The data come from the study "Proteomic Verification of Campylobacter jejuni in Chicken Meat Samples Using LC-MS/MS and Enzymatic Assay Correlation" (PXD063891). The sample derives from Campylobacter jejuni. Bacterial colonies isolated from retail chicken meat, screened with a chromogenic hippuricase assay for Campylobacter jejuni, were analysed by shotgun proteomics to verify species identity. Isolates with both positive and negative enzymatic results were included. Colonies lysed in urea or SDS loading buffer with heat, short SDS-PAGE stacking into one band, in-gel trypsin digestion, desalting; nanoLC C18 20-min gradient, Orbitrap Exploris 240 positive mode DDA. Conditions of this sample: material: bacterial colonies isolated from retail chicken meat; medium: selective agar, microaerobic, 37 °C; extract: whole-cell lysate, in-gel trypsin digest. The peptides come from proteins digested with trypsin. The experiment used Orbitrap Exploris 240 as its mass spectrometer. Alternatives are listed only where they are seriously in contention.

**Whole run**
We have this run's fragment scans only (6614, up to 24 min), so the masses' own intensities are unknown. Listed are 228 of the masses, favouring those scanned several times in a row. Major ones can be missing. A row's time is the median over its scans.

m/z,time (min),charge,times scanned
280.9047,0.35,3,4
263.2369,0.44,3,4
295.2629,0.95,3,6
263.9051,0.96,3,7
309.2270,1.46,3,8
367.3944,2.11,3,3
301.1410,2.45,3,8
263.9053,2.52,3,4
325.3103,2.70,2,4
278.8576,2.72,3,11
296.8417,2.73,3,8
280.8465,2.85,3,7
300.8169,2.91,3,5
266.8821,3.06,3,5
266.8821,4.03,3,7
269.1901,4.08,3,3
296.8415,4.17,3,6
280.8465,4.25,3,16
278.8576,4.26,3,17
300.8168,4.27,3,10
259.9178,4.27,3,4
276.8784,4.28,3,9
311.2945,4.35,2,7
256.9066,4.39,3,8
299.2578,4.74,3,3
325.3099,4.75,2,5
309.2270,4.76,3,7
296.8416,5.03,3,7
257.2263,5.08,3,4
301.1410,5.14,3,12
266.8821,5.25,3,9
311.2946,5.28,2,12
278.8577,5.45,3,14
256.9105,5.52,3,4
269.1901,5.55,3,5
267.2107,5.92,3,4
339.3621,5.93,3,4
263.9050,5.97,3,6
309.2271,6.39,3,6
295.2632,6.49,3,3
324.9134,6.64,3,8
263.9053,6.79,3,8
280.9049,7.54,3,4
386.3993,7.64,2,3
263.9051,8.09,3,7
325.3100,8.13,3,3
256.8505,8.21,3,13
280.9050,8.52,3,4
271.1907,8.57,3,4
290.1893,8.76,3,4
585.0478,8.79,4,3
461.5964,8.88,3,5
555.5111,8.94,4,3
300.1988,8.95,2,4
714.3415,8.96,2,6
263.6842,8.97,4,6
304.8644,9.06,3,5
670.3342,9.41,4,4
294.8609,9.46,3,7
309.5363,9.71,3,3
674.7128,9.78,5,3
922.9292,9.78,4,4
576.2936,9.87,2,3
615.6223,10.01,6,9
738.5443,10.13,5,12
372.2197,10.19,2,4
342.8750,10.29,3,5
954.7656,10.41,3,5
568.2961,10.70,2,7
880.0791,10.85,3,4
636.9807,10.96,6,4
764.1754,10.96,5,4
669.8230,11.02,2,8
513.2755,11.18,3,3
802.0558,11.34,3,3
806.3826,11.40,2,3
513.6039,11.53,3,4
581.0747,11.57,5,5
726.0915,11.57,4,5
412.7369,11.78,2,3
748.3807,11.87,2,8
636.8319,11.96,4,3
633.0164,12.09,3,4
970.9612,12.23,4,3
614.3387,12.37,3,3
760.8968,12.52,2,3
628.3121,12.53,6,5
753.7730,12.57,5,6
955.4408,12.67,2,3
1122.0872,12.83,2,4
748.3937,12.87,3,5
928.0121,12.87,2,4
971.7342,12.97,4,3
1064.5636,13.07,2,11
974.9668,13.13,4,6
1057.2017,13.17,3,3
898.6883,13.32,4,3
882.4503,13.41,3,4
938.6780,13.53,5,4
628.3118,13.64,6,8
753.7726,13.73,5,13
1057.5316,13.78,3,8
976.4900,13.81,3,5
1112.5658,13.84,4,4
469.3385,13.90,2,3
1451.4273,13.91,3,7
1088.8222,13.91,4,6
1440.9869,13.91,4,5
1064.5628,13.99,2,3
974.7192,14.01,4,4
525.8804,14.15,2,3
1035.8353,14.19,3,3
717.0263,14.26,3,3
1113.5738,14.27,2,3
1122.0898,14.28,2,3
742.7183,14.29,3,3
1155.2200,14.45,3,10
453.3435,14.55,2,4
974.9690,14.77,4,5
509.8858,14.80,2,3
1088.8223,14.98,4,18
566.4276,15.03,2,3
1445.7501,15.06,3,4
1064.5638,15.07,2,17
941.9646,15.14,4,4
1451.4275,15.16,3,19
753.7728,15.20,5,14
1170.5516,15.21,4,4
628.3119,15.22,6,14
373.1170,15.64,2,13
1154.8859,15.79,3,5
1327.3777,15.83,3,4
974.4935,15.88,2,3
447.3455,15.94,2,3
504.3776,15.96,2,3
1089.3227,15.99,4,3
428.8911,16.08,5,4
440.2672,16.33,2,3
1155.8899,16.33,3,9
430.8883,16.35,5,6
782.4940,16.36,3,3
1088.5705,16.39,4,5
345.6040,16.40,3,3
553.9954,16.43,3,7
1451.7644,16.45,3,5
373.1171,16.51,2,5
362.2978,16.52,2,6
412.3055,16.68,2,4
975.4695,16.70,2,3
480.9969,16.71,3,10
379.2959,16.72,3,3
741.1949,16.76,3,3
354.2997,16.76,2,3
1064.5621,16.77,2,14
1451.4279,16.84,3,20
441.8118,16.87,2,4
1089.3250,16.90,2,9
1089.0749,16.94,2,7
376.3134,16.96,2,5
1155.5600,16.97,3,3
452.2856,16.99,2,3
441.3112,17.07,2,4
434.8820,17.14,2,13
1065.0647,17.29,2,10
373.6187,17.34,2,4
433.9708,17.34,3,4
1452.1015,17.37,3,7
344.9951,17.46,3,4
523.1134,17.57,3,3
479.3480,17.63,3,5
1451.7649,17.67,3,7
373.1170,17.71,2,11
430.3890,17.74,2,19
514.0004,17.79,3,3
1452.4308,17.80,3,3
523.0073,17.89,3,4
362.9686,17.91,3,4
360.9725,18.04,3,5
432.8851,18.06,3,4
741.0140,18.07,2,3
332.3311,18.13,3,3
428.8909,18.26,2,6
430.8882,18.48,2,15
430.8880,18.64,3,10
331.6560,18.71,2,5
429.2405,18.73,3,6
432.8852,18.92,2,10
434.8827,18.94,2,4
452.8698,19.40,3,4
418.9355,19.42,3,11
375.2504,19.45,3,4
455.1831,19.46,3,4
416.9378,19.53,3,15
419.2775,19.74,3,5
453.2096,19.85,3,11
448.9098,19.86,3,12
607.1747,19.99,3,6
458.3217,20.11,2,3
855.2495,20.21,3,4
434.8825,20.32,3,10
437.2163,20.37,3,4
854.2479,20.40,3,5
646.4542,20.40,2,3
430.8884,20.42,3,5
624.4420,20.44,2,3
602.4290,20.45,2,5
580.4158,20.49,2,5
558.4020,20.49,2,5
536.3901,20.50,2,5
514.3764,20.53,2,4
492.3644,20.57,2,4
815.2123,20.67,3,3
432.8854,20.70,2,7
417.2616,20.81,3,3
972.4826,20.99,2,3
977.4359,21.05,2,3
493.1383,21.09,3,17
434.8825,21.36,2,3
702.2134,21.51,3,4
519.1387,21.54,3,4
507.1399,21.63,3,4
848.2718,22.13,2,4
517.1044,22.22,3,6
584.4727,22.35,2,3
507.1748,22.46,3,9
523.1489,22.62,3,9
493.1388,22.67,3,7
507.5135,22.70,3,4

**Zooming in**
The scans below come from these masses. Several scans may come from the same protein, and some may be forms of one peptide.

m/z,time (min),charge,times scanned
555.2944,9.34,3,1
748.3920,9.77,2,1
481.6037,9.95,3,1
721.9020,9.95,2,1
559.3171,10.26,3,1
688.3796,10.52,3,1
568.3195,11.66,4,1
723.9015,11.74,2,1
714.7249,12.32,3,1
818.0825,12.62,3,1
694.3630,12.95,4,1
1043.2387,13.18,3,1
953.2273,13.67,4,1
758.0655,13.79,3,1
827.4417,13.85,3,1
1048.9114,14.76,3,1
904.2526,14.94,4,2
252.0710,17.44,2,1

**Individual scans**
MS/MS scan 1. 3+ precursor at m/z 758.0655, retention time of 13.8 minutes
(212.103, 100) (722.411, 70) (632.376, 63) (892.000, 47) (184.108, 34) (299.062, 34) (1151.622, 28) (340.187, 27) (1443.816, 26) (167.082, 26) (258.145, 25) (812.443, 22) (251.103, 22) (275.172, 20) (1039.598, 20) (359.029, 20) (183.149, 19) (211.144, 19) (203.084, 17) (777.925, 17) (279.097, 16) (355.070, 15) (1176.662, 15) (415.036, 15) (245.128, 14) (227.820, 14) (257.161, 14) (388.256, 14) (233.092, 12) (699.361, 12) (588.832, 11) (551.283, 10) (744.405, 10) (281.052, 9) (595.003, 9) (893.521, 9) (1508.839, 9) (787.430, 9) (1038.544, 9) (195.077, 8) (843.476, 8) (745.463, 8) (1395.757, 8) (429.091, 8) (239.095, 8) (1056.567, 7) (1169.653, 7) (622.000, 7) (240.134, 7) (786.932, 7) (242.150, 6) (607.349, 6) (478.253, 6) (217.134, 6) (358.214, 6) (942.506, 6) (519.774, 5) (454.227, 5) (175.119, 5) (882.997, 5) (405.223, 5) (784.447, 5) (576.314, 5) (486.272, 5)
Best match: YDPNPLEPGLHFFLPFIQK
Assignment confidence: 99%
From: Prohibitin family protein (F2N06_02995, A0A6C7URG6)
Identified fragments:
mz,ion
275.172,y2
388.256,y3
632.376,y5
745.463,y6
1039.598,y8
1176.662,y9
588.832,y9(2+)
1443.816,y12
722.411,y12(2+)
786.932,y13(2+)
843.476,y14(2+)
892.000,y15(2+)
279.097,b2
257.161,y2-H2O
258.145,y2-NH3
777.925,y13-H2O(2+)
882.997,y15-H2O(2+)
251.103,a2
340.187,int PLE
358.214,int FLP
405.223,int PGLH
454.227,int NPLE
486.272,int PFIQ
551.283,int PNPLE
607.349,int PLEPGL
699.361,int PGLHFF
787.430,y13(2+) iso1

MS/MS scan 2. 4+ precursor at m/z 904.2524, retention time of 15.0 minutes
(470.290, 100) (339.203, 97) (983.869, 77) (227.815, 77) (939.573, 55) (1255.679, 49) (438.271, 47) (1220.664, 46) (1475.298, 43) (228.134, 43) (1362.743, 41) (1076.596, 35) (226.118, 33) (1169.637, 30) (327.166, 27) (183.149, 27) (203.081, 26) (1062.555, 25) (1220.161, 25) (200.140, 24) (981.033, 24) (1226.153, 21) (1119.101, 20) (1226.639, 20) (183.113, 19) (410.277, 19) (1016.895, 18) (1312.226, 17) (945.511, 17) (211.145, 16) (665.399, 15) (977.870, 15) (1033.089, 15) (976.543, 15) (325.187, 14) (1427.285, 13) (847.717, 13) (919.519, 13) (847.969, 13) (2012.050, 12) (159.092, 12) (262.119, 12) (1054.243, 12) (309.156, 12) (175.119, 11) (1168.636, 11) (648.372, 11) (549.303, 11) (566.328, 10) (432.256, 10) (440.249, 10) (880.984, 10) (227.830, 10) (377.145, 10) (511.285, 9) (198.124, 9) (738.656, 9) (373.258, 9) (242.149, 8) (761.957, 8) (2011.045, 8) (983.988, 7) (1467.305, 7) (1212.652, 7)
Best match: LNPLQVPQTIATWSLNWENKIIDPVVRDVVR
Assignment confidence: 70%
Other contenders: LNPIQVPQTIATWSLNWENKIIDPVVRDVVR [30%]
Leucine and isoleucine cannot be told apart here.
From: Prohibitin family protein (F2N06_02995, A0A6C7URG6)
Identified fragments under the best match:
mz,ion
175.119,y1
373.258,y3
939.573,y8
470.290,y8(2+)
761.957,y13(2+)
919.519,y15(2+)
976.543,y16(2+)
1033.089,y17(2+)
1076.596,y18(2+)
1169.637,y19(2+)
1220.161,y20(2+)
1255.679,y21(2+)
1312.226,y22(2+)
1362.743,y23(2+)
1475.298,y25(2+)
983.869,y25(3+)
1016.895,y26(3+)
228.134,b2
325.187,b3
438.271,b4
566.328,b5
665.399,b6
549.303,b5-NH3
648.372,b6-NH3
200.140,a2
410.277,a4
183.149,int PL-CO
198.124,int PQ-CO
211.145,int PL
226.118,int PQ
242.149,int LQ
309.156,int PQT-H2O
327.166,int PQT
339.203,int PLQ
440.249,int PQTI
511.285,int PQTIA
159.092,imm(W)
1220.664,y20(2+) iso1

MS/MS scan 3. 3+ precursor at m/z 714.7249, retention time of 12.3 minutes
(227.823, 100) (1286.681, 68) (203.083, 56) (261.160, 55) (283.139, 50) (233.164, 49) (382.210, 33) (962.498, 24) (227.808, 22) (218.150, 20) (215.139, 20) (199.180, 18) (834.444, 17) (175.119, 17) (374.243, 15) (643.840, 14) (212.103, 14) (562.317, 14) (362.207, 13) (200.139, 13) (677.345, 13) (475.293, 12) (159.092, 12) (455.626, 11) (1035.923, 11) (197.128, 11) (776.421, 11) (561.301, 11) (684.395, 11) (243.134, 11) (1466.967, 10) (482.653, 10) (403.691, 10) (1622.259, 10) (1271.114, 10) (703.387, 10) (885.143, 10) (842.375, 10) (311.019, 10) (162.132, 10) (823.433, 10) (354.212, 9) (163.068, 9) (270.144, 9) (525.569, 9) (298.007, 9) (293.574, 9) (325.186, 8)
Best match: IFLTPGGAVPNIWVDTKDAK
Assignment confidence: 90%
From: Prohibitin family protein (F2N06_02995, A0A6C7URG6)
Identified fragments:
mz,ion
218.150,y2
562.317,y5
677.345,y6
776.421,y7
962.498,y8
1286.681,y11
643.840,y11(2+)
834.444,y16(2+)
261.160,b2
374.243,b3
475.293,b4
200.139,y2-H2O
233.164,a2
212.103,int PGG
283.139,int PGGA
325.186,int PNI
362.207,int FLT
382.210,int AVPN
159.092,imm(W)

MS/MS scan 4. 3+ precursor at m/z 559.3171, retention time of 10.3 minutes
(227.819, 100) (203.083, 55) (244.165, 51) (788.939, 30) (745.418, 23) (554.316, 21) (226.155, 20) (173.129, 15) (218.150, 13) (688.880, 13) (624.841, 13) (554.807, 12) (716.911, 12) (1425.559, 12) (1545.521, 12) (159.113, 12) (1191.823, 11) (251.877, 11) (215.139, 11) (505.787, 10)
Best match: VSLKDRVLSGEFTPK
Assignment confidence: 90%
From: Disulfide bond formation protein DsbI (dsbI, A0A5T0PZR5)
Identified fragments:
mz,ion
244.165,y2
688.880,y12(2+)
745.418,y13(2+)
788.939,y14(2+)
226.155,y2-H2O
159.113,a2

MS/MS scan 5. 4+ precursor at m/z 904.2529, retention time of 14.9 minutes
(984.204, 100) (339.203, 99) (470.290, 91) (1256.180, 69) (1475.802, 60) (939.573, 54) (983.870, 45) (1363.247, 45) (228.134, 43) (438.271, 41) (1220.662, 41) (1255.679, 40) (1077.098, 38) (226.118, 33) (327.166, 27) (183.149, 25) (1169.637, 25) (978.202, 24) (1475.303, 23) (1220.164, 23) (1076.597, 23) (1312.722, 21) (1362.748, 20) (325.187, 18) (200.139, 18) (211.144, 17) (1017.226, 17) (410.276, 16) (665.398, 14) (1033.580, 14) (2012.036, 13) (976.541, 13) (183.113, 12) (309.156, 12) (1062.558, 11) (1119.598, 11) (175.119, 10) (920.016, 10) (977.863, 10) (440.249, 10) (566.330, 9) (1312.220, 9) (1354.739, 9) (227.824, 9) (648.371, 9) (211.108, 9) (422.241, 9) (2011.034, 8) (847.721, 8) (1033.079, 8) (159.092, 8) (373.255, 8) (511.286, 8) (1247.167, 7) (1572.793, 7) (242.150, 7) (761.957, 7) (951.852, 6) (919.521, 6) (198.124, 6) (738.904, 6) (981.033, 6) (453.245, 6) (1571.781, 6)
Best match: LNPLQVPQTIATWSLNWENKIIDPVVRDVVR
Assignment confidence: 70%
Other contenders: LNPIQVPQTIATWSLNWENKIIDPVVRDVVR [30%]
Leucine and isoleucine cannot be told apart here.
From: Prohibitin family protein (F2N06_02995, A0A6C7URG6)
Identified fragments under the best match:
mz,ion
175.119,y1
373.255,y3
939.573,y8
470.290,y8(2+)
761.957,y13(2+)
919.521,y15(2+)
976.541,y16(2+)
1033.079,y17(2+)
1076.597,y18(2+)
1169.637,y19(2+)
1220.164,y20(2+)
1255.679,y21(2+)
1312.220,y22(2+)
1362.748,y23(2+)
1475.303,y25(2+)
983.870,y25(3+)
228.134,b2
325.187,b3
438.271,b4
566.330,b5
665.398,b6
1247.167,y21-NH3(2+)
211.108,b2-NH3
648.371,b6-NH3
200.139,a2
410.276,a4
183.149,int PL-CO
198.124,int PQ-CO
211.144,int PL
226.118,int PQ
242.150,int LQ
309.156,int PQT-H2O
327.166,int PQT
339.203,int PLQ
440.249,int PQTI
453.245,int NPLQ
511.286,int PQTIA
159.092,imm(W)
920.016,y15(2+) iso1
984.204,y25(3+) iso1
1033.580,y17(2+) iso1
1077.098,y18(2+) iso1
1220.662,y20(2+) iso1
1256.180,y21(2+) iso1
1312.722,y22(2+) iso1
1363.247,y23(2+) iso1
1475.802,y25(2+) iso1

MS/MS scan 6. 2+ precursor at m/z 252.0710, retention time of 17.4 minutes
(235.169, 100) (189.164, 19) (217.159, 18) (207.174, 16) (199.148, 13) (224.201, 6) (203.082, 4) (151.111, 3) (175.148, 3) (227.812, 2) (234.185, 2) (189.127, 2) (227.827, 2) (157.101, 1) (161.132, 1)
Best match: unidentified

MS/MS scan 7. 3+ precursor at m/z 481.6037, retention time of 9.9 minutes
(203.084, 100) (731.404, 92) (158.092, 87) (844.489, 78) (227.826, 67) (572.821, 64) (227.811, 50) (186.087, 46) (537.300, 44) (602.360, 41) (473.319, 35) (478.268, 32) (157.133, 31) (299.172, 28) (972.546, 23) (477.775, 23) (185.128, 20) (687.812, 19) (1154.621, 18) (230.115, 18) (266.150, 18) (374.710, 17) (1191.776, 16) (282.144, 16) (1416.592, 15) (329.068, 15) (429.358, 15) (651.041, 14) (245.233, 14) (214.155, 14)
Best match: NAIATQIEEGIRK
Assignment confidence: 99%
From: Prohibitin family protein (F2N06_02995, A0A6C7URG6)
Identified fragments:
mz,ion
473.319,y4
602.360,y5
731.404,y6
844.489,y7
972.546,y8
537.300,y9(2+)
572.821,y10(2+)
186.087,b2
299.172,b3
477.775,y8-H2O(2+)
478.268,y8-NH3(2+)
282.144,b3-NH3
158.092,a2
157.133,int AI-CO
185.128,int AI
230.115,int TQ

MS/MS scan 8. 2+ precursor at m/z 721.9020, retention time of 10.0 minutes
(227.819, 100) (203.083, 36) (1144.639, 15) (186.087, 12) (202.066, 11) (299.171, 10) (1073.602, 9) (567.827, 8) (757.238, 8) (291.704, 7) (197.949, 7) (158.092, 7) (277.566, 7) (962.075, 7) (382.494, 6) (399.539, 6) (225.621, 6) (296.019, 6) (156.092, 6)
Best match: NAIATQIEEGIRK
Assignment confidence: 90%
From: Prohibitin family protein (F2N06_02995, A0A6C7URG6)
Identified fragments:
mz,ion
1073.602,y9
1144.639,y10
186.087,b2
299.171,b3
158.092,a2

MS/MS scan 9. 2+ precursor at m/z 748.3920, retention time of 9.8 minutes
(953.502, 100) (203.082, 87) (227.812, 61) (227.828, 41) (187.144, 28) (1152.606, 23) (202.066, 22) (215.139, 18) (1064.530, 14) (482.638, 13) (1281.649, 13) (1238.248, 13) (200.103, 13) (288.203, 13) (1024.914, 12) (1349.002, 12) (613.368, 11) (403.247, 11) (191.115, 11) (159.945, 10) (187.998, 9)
Best match: TIEAQPNEPVELR
Assignment confidence: 90%
From: Prohibitin family protein (F2N06_02995, A0A6C7URG6)
Identified fragments:
mz,ion
288.203,y2
613.368,y5
953.502,y8
1152.606,y10
1281.649,y11
215.139,b2
1064.530,y9-NH3
187.144,a2
200.103,int AQ

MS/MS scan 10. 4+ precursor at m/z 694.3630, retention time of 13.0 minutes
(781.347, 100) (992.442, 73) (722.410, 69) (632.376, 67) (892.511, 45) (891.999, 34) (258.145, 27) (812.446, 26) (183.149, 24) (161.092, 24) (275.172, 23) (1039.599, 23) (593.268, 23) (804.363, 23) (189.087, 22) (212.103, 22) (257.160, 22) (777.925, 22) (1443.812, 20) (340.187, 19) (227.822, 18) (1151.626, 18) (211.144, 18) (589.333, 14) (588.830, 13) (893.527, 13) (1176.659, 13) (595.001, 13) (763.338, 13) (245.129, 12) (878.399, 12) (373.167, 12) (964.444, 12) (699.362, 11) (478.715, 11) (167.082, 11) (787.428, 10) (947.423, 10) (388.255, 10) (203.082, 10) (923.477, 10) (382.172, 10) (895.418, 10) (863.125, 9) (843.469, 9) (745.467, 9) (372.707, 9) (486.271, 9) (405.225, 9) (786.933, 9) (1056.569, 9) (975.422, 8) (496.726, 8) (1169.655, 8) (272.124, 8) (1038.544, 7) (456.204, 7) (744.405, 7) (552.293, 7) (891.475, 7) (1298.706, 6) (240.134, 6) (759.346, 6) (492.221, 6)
Against scan 1, this peptide measures about 502.25 Da heavier. The peaks in common include scan 1's y8, y9, y9(2+), y12, y12(2+), y13(2+), y14(2+) and y15(2+). Shifted by that mass: scan 1's b2 to 781.347 (b7 here).
Best match: STTGRYDPNPLEPGLHFFLPFIQK
Assignment confidence: 99%
From: Prohibitin family protein (F2N06_02995, A0A6C7URG6)
Identified fragments:
mz,ion
275.172,y2
388.255,y3
632.376,y5
745.467,y6
1039.599,y8
1176.659,y9
588.830,y9(2+)
1443.812,y12
722.410,y12(2+)
786.933,y13(2+)
843.469,y14(2+)
891.999,y15(2+)
595.001,y15(3+)
189.087,b2
781.347,b7
878.399,b8
992.442,b9
496.726,b9(2+)
257.160,y2-H2O
258.145,y2-NH3
777.925,y13-H2O(2+)
272.124,b3-H2O
763.338,b7-H2O
382.172,b7-H2O(2+)
975.422,b9-NH3
161.092,a2
964.444,a9
183.149,int PL-CO
211.144,int PL
212.103,int PN
245.129,int PF
340.187,int PLE
405.225,int PGLH
486.271,int PFIQ
492.221,int GRYD
552.293,int PGLHF
699.362,int PGLHFF
589.333,y9(2+) iso1
787.428,y13(2+) iso1

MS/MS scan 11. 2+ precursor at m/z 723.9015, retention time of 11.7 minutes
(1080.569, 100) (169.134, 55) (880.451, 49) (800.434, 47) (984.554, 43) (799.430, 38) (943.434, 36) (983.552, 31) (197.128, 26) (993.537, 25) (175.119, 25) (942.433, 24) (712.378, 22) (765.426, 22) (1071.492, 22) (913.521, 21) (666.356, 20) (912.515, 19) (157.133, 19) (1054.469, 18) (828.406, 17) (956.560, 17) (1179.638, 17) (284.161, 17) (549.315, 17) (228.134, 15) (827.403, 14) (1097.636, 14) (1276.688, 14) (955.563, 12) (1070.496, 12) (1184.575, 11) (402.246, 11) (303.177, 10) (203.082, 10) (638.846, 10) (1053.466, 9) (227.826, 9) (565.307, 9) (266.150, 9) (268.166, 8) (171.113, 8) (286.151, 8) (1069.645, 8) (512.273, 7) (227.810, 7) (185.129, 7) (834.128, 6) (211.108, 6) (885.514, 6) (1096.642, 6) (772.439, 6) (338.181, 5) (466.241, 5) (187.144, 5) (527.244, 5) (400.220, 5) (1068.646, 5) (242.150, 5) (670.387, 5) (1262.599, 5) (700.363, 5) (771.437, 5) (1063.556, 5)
Best match: GLPVSIDVTVQYR
Assignment confidence: 99%
From: Prohibitin family protein (F2N06_02995, A0A6C7URG6)
Identified fragments:
mz,ion
175.119,y1
338.181,y2
466.241,y3
565.307,y4
666.356,y5
765.426,y6
880.451,y7
993.537,y8
1080.569,y9
1179.638,y10
1276.688,y11
638.846,y11(2+)
171.113,b2
268.166,b3
266.150,int PVS-H2O
284.161,int PVS
512.273,int PVSID

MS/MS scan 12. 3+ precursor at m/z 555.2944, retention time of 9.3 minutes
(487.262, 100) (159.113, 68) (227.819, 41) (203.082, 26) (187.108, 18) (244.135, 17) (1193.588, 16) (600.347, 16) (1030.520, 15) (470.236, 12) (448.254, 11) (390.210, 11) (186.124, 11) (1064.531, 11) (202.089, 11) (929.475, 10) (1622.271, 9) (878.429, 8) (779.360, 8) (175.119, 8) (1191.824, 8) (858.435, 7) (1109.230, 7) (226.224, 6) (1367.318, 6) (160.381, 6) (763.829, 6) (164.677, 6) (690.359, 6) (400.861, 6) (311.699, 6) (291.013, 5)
Best match: SVVGKYTAEELPTNR
Assignment confidence: 99%
From: Prohibitin family protein (F2N06_02995, A0A6C7URG6)
Identified fragments:
mz,ion
175.119,y1
390.210,y3
487.262,y4
244.135,y4(2+)
600.347,y5
858.435,y7
929.475,y8
1030.520,y9
1193.588,y10
187.108,b2
1064.531,b10
470.236,y4-NH3
159.113,a2
186.124,int GK
448.254,int VGKY

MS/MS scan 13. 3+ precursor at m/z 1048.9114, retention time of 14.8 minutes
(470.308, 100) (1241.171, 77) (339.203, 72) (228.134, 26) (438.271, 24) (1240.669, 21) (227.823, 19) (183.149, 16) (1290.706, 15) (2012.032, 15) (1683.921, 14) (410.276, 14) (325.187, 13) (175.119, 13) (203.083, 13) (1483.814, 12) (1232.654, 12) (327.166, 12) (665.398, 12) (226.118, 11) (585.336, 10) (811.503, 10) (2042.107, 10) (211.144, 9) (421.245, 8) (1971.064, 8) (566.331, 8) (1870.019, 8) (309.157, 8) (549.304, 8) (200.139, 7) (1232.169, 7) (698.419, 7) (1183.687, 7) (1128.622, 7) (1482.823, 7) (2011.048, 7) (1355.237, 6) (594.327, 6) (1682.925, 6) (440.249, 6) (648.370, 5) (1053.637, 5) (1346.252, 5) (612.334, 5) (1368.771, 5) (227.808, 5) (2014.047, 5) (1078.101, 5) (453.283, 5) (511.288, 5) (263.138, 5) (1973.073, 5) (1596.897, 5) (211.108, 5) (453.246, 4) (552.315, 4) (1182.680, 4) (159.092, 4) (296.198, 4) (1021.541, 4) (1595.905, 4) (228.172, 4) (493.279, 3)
Best match: LNPLQVPQTIATWSLNWENKIIDPVVR
Assignment confidence: 70%
Other contenders: LNPIQVPQTIATWSLNWENKIIDPVVR [30%]
Leucine and isoleucine cannot be told apart here.
From: Prohibitin family protein (F2N06_02995, A0A6C7URG6)
Identified fragments under the best match:
mz,ion
175.119,y1
470.308,y4
585.336,y5
698.419,y6
811.503,y7
1053.637,y9
1182.680,y10
1368.771,y11
1595.905,y13
1682.925,y14
1240.669,y21(2+)
228.134,b2
325.187,b3
438.271,b4
566.331,b5
665.398,b6
453.283,y4-NH3
211.108,b2-NH3
421.245,b4-NH3
549.304,b5-NH3
648.370,b6-NH3
200.139,a2
410.276,a4
183.149,int PL-CO
211.144,int PL
226.118,int PQ
296.198,int PVV
309.157,int PQT-H2O
327.166,int PQT
339.203,int PLQ
440.249,int PQTI
453.246,int NPLQ
511.288,int PQTIA
612.334,int PQTIAT
159.092,imm(W)
1596.897,y13 iso1

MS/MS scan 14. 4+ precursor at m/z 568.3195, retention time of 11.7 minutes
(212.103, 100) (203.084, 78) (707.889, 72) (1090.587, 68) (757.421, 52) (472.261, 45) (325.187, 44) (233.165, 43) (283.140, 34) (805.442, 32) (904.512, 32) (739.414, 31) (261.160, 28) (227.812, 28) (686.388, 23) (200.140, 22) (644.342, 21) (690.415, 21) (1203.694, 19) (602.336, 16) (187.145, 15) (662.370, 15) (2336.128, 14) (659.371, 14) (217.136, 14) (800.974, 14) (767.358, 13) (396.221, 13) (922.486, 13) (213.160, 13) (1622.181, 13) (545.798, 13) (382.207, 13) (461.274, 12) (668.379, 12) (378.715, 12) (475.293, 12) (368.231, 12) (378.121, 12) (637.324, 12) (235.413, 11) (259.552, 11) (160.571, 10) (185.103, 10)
Against scan 3, this peptide measures about 128.10 Da heavier. The peaks in common include that scan's b2 and b4. Shifted by that mass, divided by the ion's charge: scan 3's y5 to 690.415 (y6 here), y6 to 805.442 (y7 here), y7 to 904.512 (y8 here), y8 to 1090.587 (y9 here), y11(2+) to 707.889 (y12(2+) here).
Best match: IFLTPGGAVPNIWVDTKDAKK
Assignment confidence: 99%
From: Prohibitin family protein (F2N06_02995, A0A6C7URG6)
Identified fragments:
mz,ion
461.274,y4
690.415,y6
805.442,y7
904.512,y8
1090.587,y9
545.798,y9(2+)
602.336,y10(2+)
707.889,y12(2+)
472.261,y12(3+)
261.160,b2
475.293,b4
686.388,b7
757.421,b8
668.379,b7-H2O
739.414,b8-H2O
233.165,a2
200.140,int AK
212.103,int PN
283.140,int PGGA
325.187,int PNI
382.207,int AVPN

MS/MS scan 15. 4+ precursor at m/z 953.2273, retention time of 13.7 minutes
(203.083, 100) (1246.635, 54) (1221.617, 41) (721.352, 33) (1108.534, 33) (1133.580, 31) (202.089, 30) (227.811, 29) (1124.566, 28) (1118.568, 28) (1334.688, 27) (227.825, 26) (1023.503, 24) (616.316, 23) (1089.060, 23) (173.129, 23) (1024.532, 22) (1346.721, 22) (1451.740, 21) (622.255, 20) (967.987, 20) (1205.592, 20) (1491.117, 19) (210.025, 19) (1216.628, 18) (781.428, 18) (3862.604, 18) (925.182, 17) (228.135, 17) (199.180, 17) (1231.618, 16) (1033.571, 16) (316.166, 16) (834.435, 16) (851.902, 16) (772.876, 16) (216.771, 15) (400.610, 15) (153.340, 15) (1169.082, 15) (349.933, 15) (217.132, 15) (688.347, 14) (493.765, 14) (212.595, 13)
Best match: LGIKFDNNTNNSPFAEIDDELKIINEQTINFDK
Assignment confidence: 90%
From: a variant or close relative of Disulfide bond formation protein DsbI (dsbI, A0A5T0PZR5)
Identified fragments:
mz,ion
1108.534,y9
1221.617,y10
1334.688,y11
967.987,y16(2+)
1024.532,y17(2+)
1089.060,y18(2+)
1124.566,y19(2+)
1246.635,y21(2+)
1231.618,b11
616.316,b11(2+)
772.876,b14-H2O(2+)
316.166,int PFA

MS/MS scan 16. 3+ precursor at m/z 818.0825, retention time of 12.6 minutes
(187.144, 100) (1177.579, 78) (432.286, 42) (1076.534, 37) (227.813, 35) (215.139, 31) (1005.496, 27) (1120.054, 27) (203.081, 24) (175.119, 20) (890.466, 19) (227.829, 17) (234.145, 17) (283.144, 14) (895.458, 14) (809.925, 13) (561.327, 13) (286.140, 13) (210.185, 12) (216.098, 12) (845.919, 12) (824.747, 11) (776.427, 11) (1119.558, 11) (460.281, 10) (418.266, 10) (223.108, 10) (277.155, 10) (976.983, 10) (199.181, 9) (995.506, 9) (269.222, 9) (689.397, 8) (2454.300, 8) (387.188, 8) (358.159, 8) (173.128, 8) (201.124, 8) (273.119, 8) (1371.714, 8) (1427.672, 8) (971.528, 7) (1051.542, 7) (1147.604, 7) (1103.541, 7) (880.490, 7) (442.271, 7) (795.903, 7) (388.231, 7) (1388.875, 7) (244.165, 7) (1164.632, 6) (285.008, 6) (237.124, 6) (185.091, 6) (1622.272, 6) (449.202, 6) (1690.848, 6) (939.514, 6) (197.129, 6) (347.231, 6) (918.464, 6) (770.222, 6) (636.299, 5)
Best match: TLGDLYVTSMTFKDGEIYALSK
Assignment confidence: 99%
From: Disulfide bond formation protein DsbI (dsbI, A0A5T0PZR5)
Identified fragments:
mz,ion
234.145,y2
347.231,y3
418.266,y4
880.490,y8
995.506,y9
1371.714,y12
1690.848,y15
845.919,y15(2+)
895.458,y16(2+)
976.983,y17(2+)
1119.558,y20(2+)
215.139,b2
387.188,b4
201.124,y4-NH3(2+)
197.129,b2-H2O
187.144,a2
244.165,a3
286.140,int LGD
449.202,int GDLY
1120.054,y20(2+) iso1

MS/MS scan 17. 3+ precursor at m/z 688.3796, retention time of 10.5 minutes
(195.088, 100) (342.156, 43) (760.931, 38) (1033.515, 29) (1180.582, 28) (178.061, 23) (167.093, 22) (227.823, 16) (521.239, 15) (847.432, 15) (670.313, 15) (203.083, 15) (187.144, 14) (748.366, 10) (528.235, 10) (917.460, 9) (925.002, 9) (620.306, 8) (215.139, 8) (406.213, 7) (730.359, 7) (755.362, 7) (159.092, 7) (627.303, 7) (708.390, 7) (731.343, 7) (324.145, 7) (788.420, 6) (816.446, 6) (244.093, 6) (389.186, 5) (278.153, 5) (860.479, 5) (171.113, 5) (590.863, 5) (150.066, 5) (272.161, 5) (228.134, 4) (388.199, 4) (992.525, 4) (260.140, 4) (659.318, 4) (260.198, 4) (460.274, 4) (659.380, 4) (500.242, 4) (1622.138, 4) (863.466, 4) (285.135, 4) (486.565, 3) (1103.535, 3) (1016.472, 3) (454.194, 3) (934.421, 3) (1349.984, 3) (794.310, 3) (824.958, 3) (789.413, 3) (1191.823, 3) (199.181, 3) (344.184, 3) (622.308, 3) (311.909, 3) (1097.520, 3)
Best match: TIEAQPNEPVELRAVQLR
Assignment confidence: 90%
From: Prohibitin family protein (F2N06_02995, A0A6C7URG6)
Identified fragments:
mz,ion
590.863,y10(2+)
760.931,y13(2+)
824.958,y14(2+)
860.479,y15(2+)
925.002,y16(2+)
215.139,b2
344.184,b3
816.446,y14-NH3(2+)
187.144,a2

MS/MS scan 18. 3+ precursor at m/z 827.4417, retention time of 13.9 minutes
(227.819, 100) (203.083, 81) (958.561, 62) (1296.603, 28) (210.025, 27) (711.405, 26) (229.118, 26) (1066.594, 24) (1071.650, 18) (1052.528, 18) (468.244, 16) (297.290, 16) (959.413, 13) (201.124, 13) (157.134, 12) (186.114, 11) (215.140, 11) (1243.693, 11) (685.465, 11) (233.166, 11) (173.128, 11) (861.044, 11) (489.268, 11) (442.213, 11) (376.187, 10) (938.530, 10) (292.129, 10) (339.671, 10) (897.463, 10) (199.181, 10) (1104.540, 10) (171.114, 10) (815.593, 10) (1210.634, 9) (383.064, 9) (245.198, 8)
Best match: EVFLIEEPMAAAIGANLPIQEPK
Assignment confidence: 90%
From: Cell shape-determining protein MreB (mreB, A0A5C4YDQ1)
Identified fragments:
mz,ion
711.405,y6
938.530,y8
1066.594,y10
229.118,b2
376.187,b3
489.268,b4
201.124,a2

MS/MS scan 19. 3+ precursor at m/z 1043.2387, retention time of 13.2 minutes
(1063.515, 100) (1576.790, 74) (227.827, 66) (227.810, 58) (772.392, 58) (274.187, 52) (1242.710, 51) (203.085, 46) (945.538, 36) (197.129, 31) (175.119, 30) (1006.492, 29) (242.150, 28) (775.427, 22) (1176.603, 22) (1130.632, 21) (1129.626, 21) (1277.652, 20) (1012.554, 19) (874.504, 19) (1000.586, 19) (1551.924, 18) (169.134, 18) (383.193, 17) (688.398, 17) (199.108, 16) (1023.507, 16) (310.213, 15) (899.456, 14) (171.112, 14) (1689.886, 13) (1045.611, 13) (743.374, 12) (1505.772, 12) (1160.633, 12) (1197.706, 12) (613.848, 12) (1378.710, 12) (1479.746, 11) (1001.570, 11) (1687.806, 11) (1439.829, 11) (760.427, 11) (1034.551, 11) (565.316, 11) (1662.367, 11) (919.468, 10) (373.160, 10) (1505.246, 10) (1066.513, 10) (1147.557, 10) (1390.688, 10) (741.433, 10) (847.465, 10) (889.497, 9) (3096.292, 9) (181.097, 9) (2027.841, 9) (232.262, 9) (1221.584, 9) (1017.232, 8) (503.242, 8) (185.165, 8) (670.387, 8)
Best match: IQIQKEFLELPVLPTTTIGSFPQSADVR
Assignment confidence: 99%
From: 5-methyltetrahydropteroyltriglutamate--homocysteine S-methyltransferase (LZC39_12400, A0AAW5EBY1)
Identified fragments:
mz,ion
175.119,y1
274.187,y2
772.392,y7
919.468,y8
1006.492,y9
1063.515,y10
1176.603,y11
1277.652,y12
1378.710,y13
1479.746,y14
1576.790,y15
1689.886,y16
242.150,b2
1000.586,b8
1129.626,b9
565.316,b9(2+)
1242.710,b10
670.387,b11(2+)
1551.924,b13
169.134,int PV-CO
171.112,int IG
181.097,int PT-H2O
197.129,int PV
199.108,int PT
310.213,int LPV
1130.632,b9 iso1

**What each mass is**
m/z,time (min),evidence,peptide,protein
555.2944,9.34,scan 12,SVVGKYTAEELPTNR,Prohibitin family protein (A0A6C7URG6)
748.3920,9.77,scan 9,TIEAQPNEPVELR,Prohibitin family protein (A0A6C7URG6)
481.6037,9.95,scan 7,NAIATQIEEGIRK,Prohibitin family protein (A0A6C7URG6)
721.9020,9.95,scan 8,NAIATQIEEGIRK,Prohibitin family protein (A0A6C7URG6)
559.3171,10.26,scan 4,VSLKDRVLSGEFTPK,dsbI
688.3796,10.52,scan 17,TIEAQPNEPVELRAVQLR,Prohibitin family protein (A0A6C7URG6)
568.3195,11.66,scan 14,IFLTPGGAVPNIWVDTKDAKK,Prohibitin family protein (A0A6C7URG6)
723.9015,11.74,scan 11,GLPVSIDVTVQYR,Prohibitin family protein (A0A6C7URG6)
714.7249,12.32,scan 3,IFLTPGGAVPNIWVDTKDAK,Prohibitin family protein (A0A6C7URG6)
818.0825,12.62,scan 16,TLGDLYVTSMTFKDGEIYALSK,dsbI
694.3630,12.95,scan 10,STTGRYDPNPLEPGLHFFLPFIQK,Prohibitin family protein (A0A6C7URG6)
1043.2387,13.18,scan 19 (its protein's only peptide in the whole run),IQIQKEFLELPVLPTTTIGSFPQSADVR,5-methyltetrahydropteroyltriglutamate--homocysteine S-methyltransferase (A0AAW5EBY1) (rests on one peptide)
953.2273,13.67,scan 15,LGIKFDNNTNNSPFAEIDDELKIINEQTINFDK,a variant or close relative of dsbI
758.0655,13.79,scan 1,YDPNPLEPGLHFFLPFIQK,Prohibitin family protein (A0A6C7URG6)
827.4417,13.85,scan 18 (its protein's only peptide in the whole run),EVFLIEEPMAAAIGANLPIQEPK,mreB (rests on one peptide)
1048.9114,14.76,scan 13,LNPLQVPQTIATWSLNWENKIIDPVVR (I or L uncertain),Prohibitin family protein (A0A6C7URG6)
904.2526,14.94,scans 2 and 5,LNPLQVPQTIATWSLNWENKIIDPVVRDVVR (I or L uncertain),Prohibitin family protein (A0A6C7URG6)
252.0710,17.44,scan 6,unlabelled,-

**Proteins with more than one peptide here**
- Scans 1, 2, 3, 5, 7, 8, 9, 10, 11, 12, 13, 14 and 17: 11 peptides of Prohibitin family protein (F2N06_02995, A0A6C7URG6). These scans cover residues 72-95, 137-226 and 333-353 of its 360 residues.
- Scans 4, 15 and 16: 3 peptides of Disulfide bond formation protein DsbI (dsbI, A0A5T0PZR5) or of its close relatives.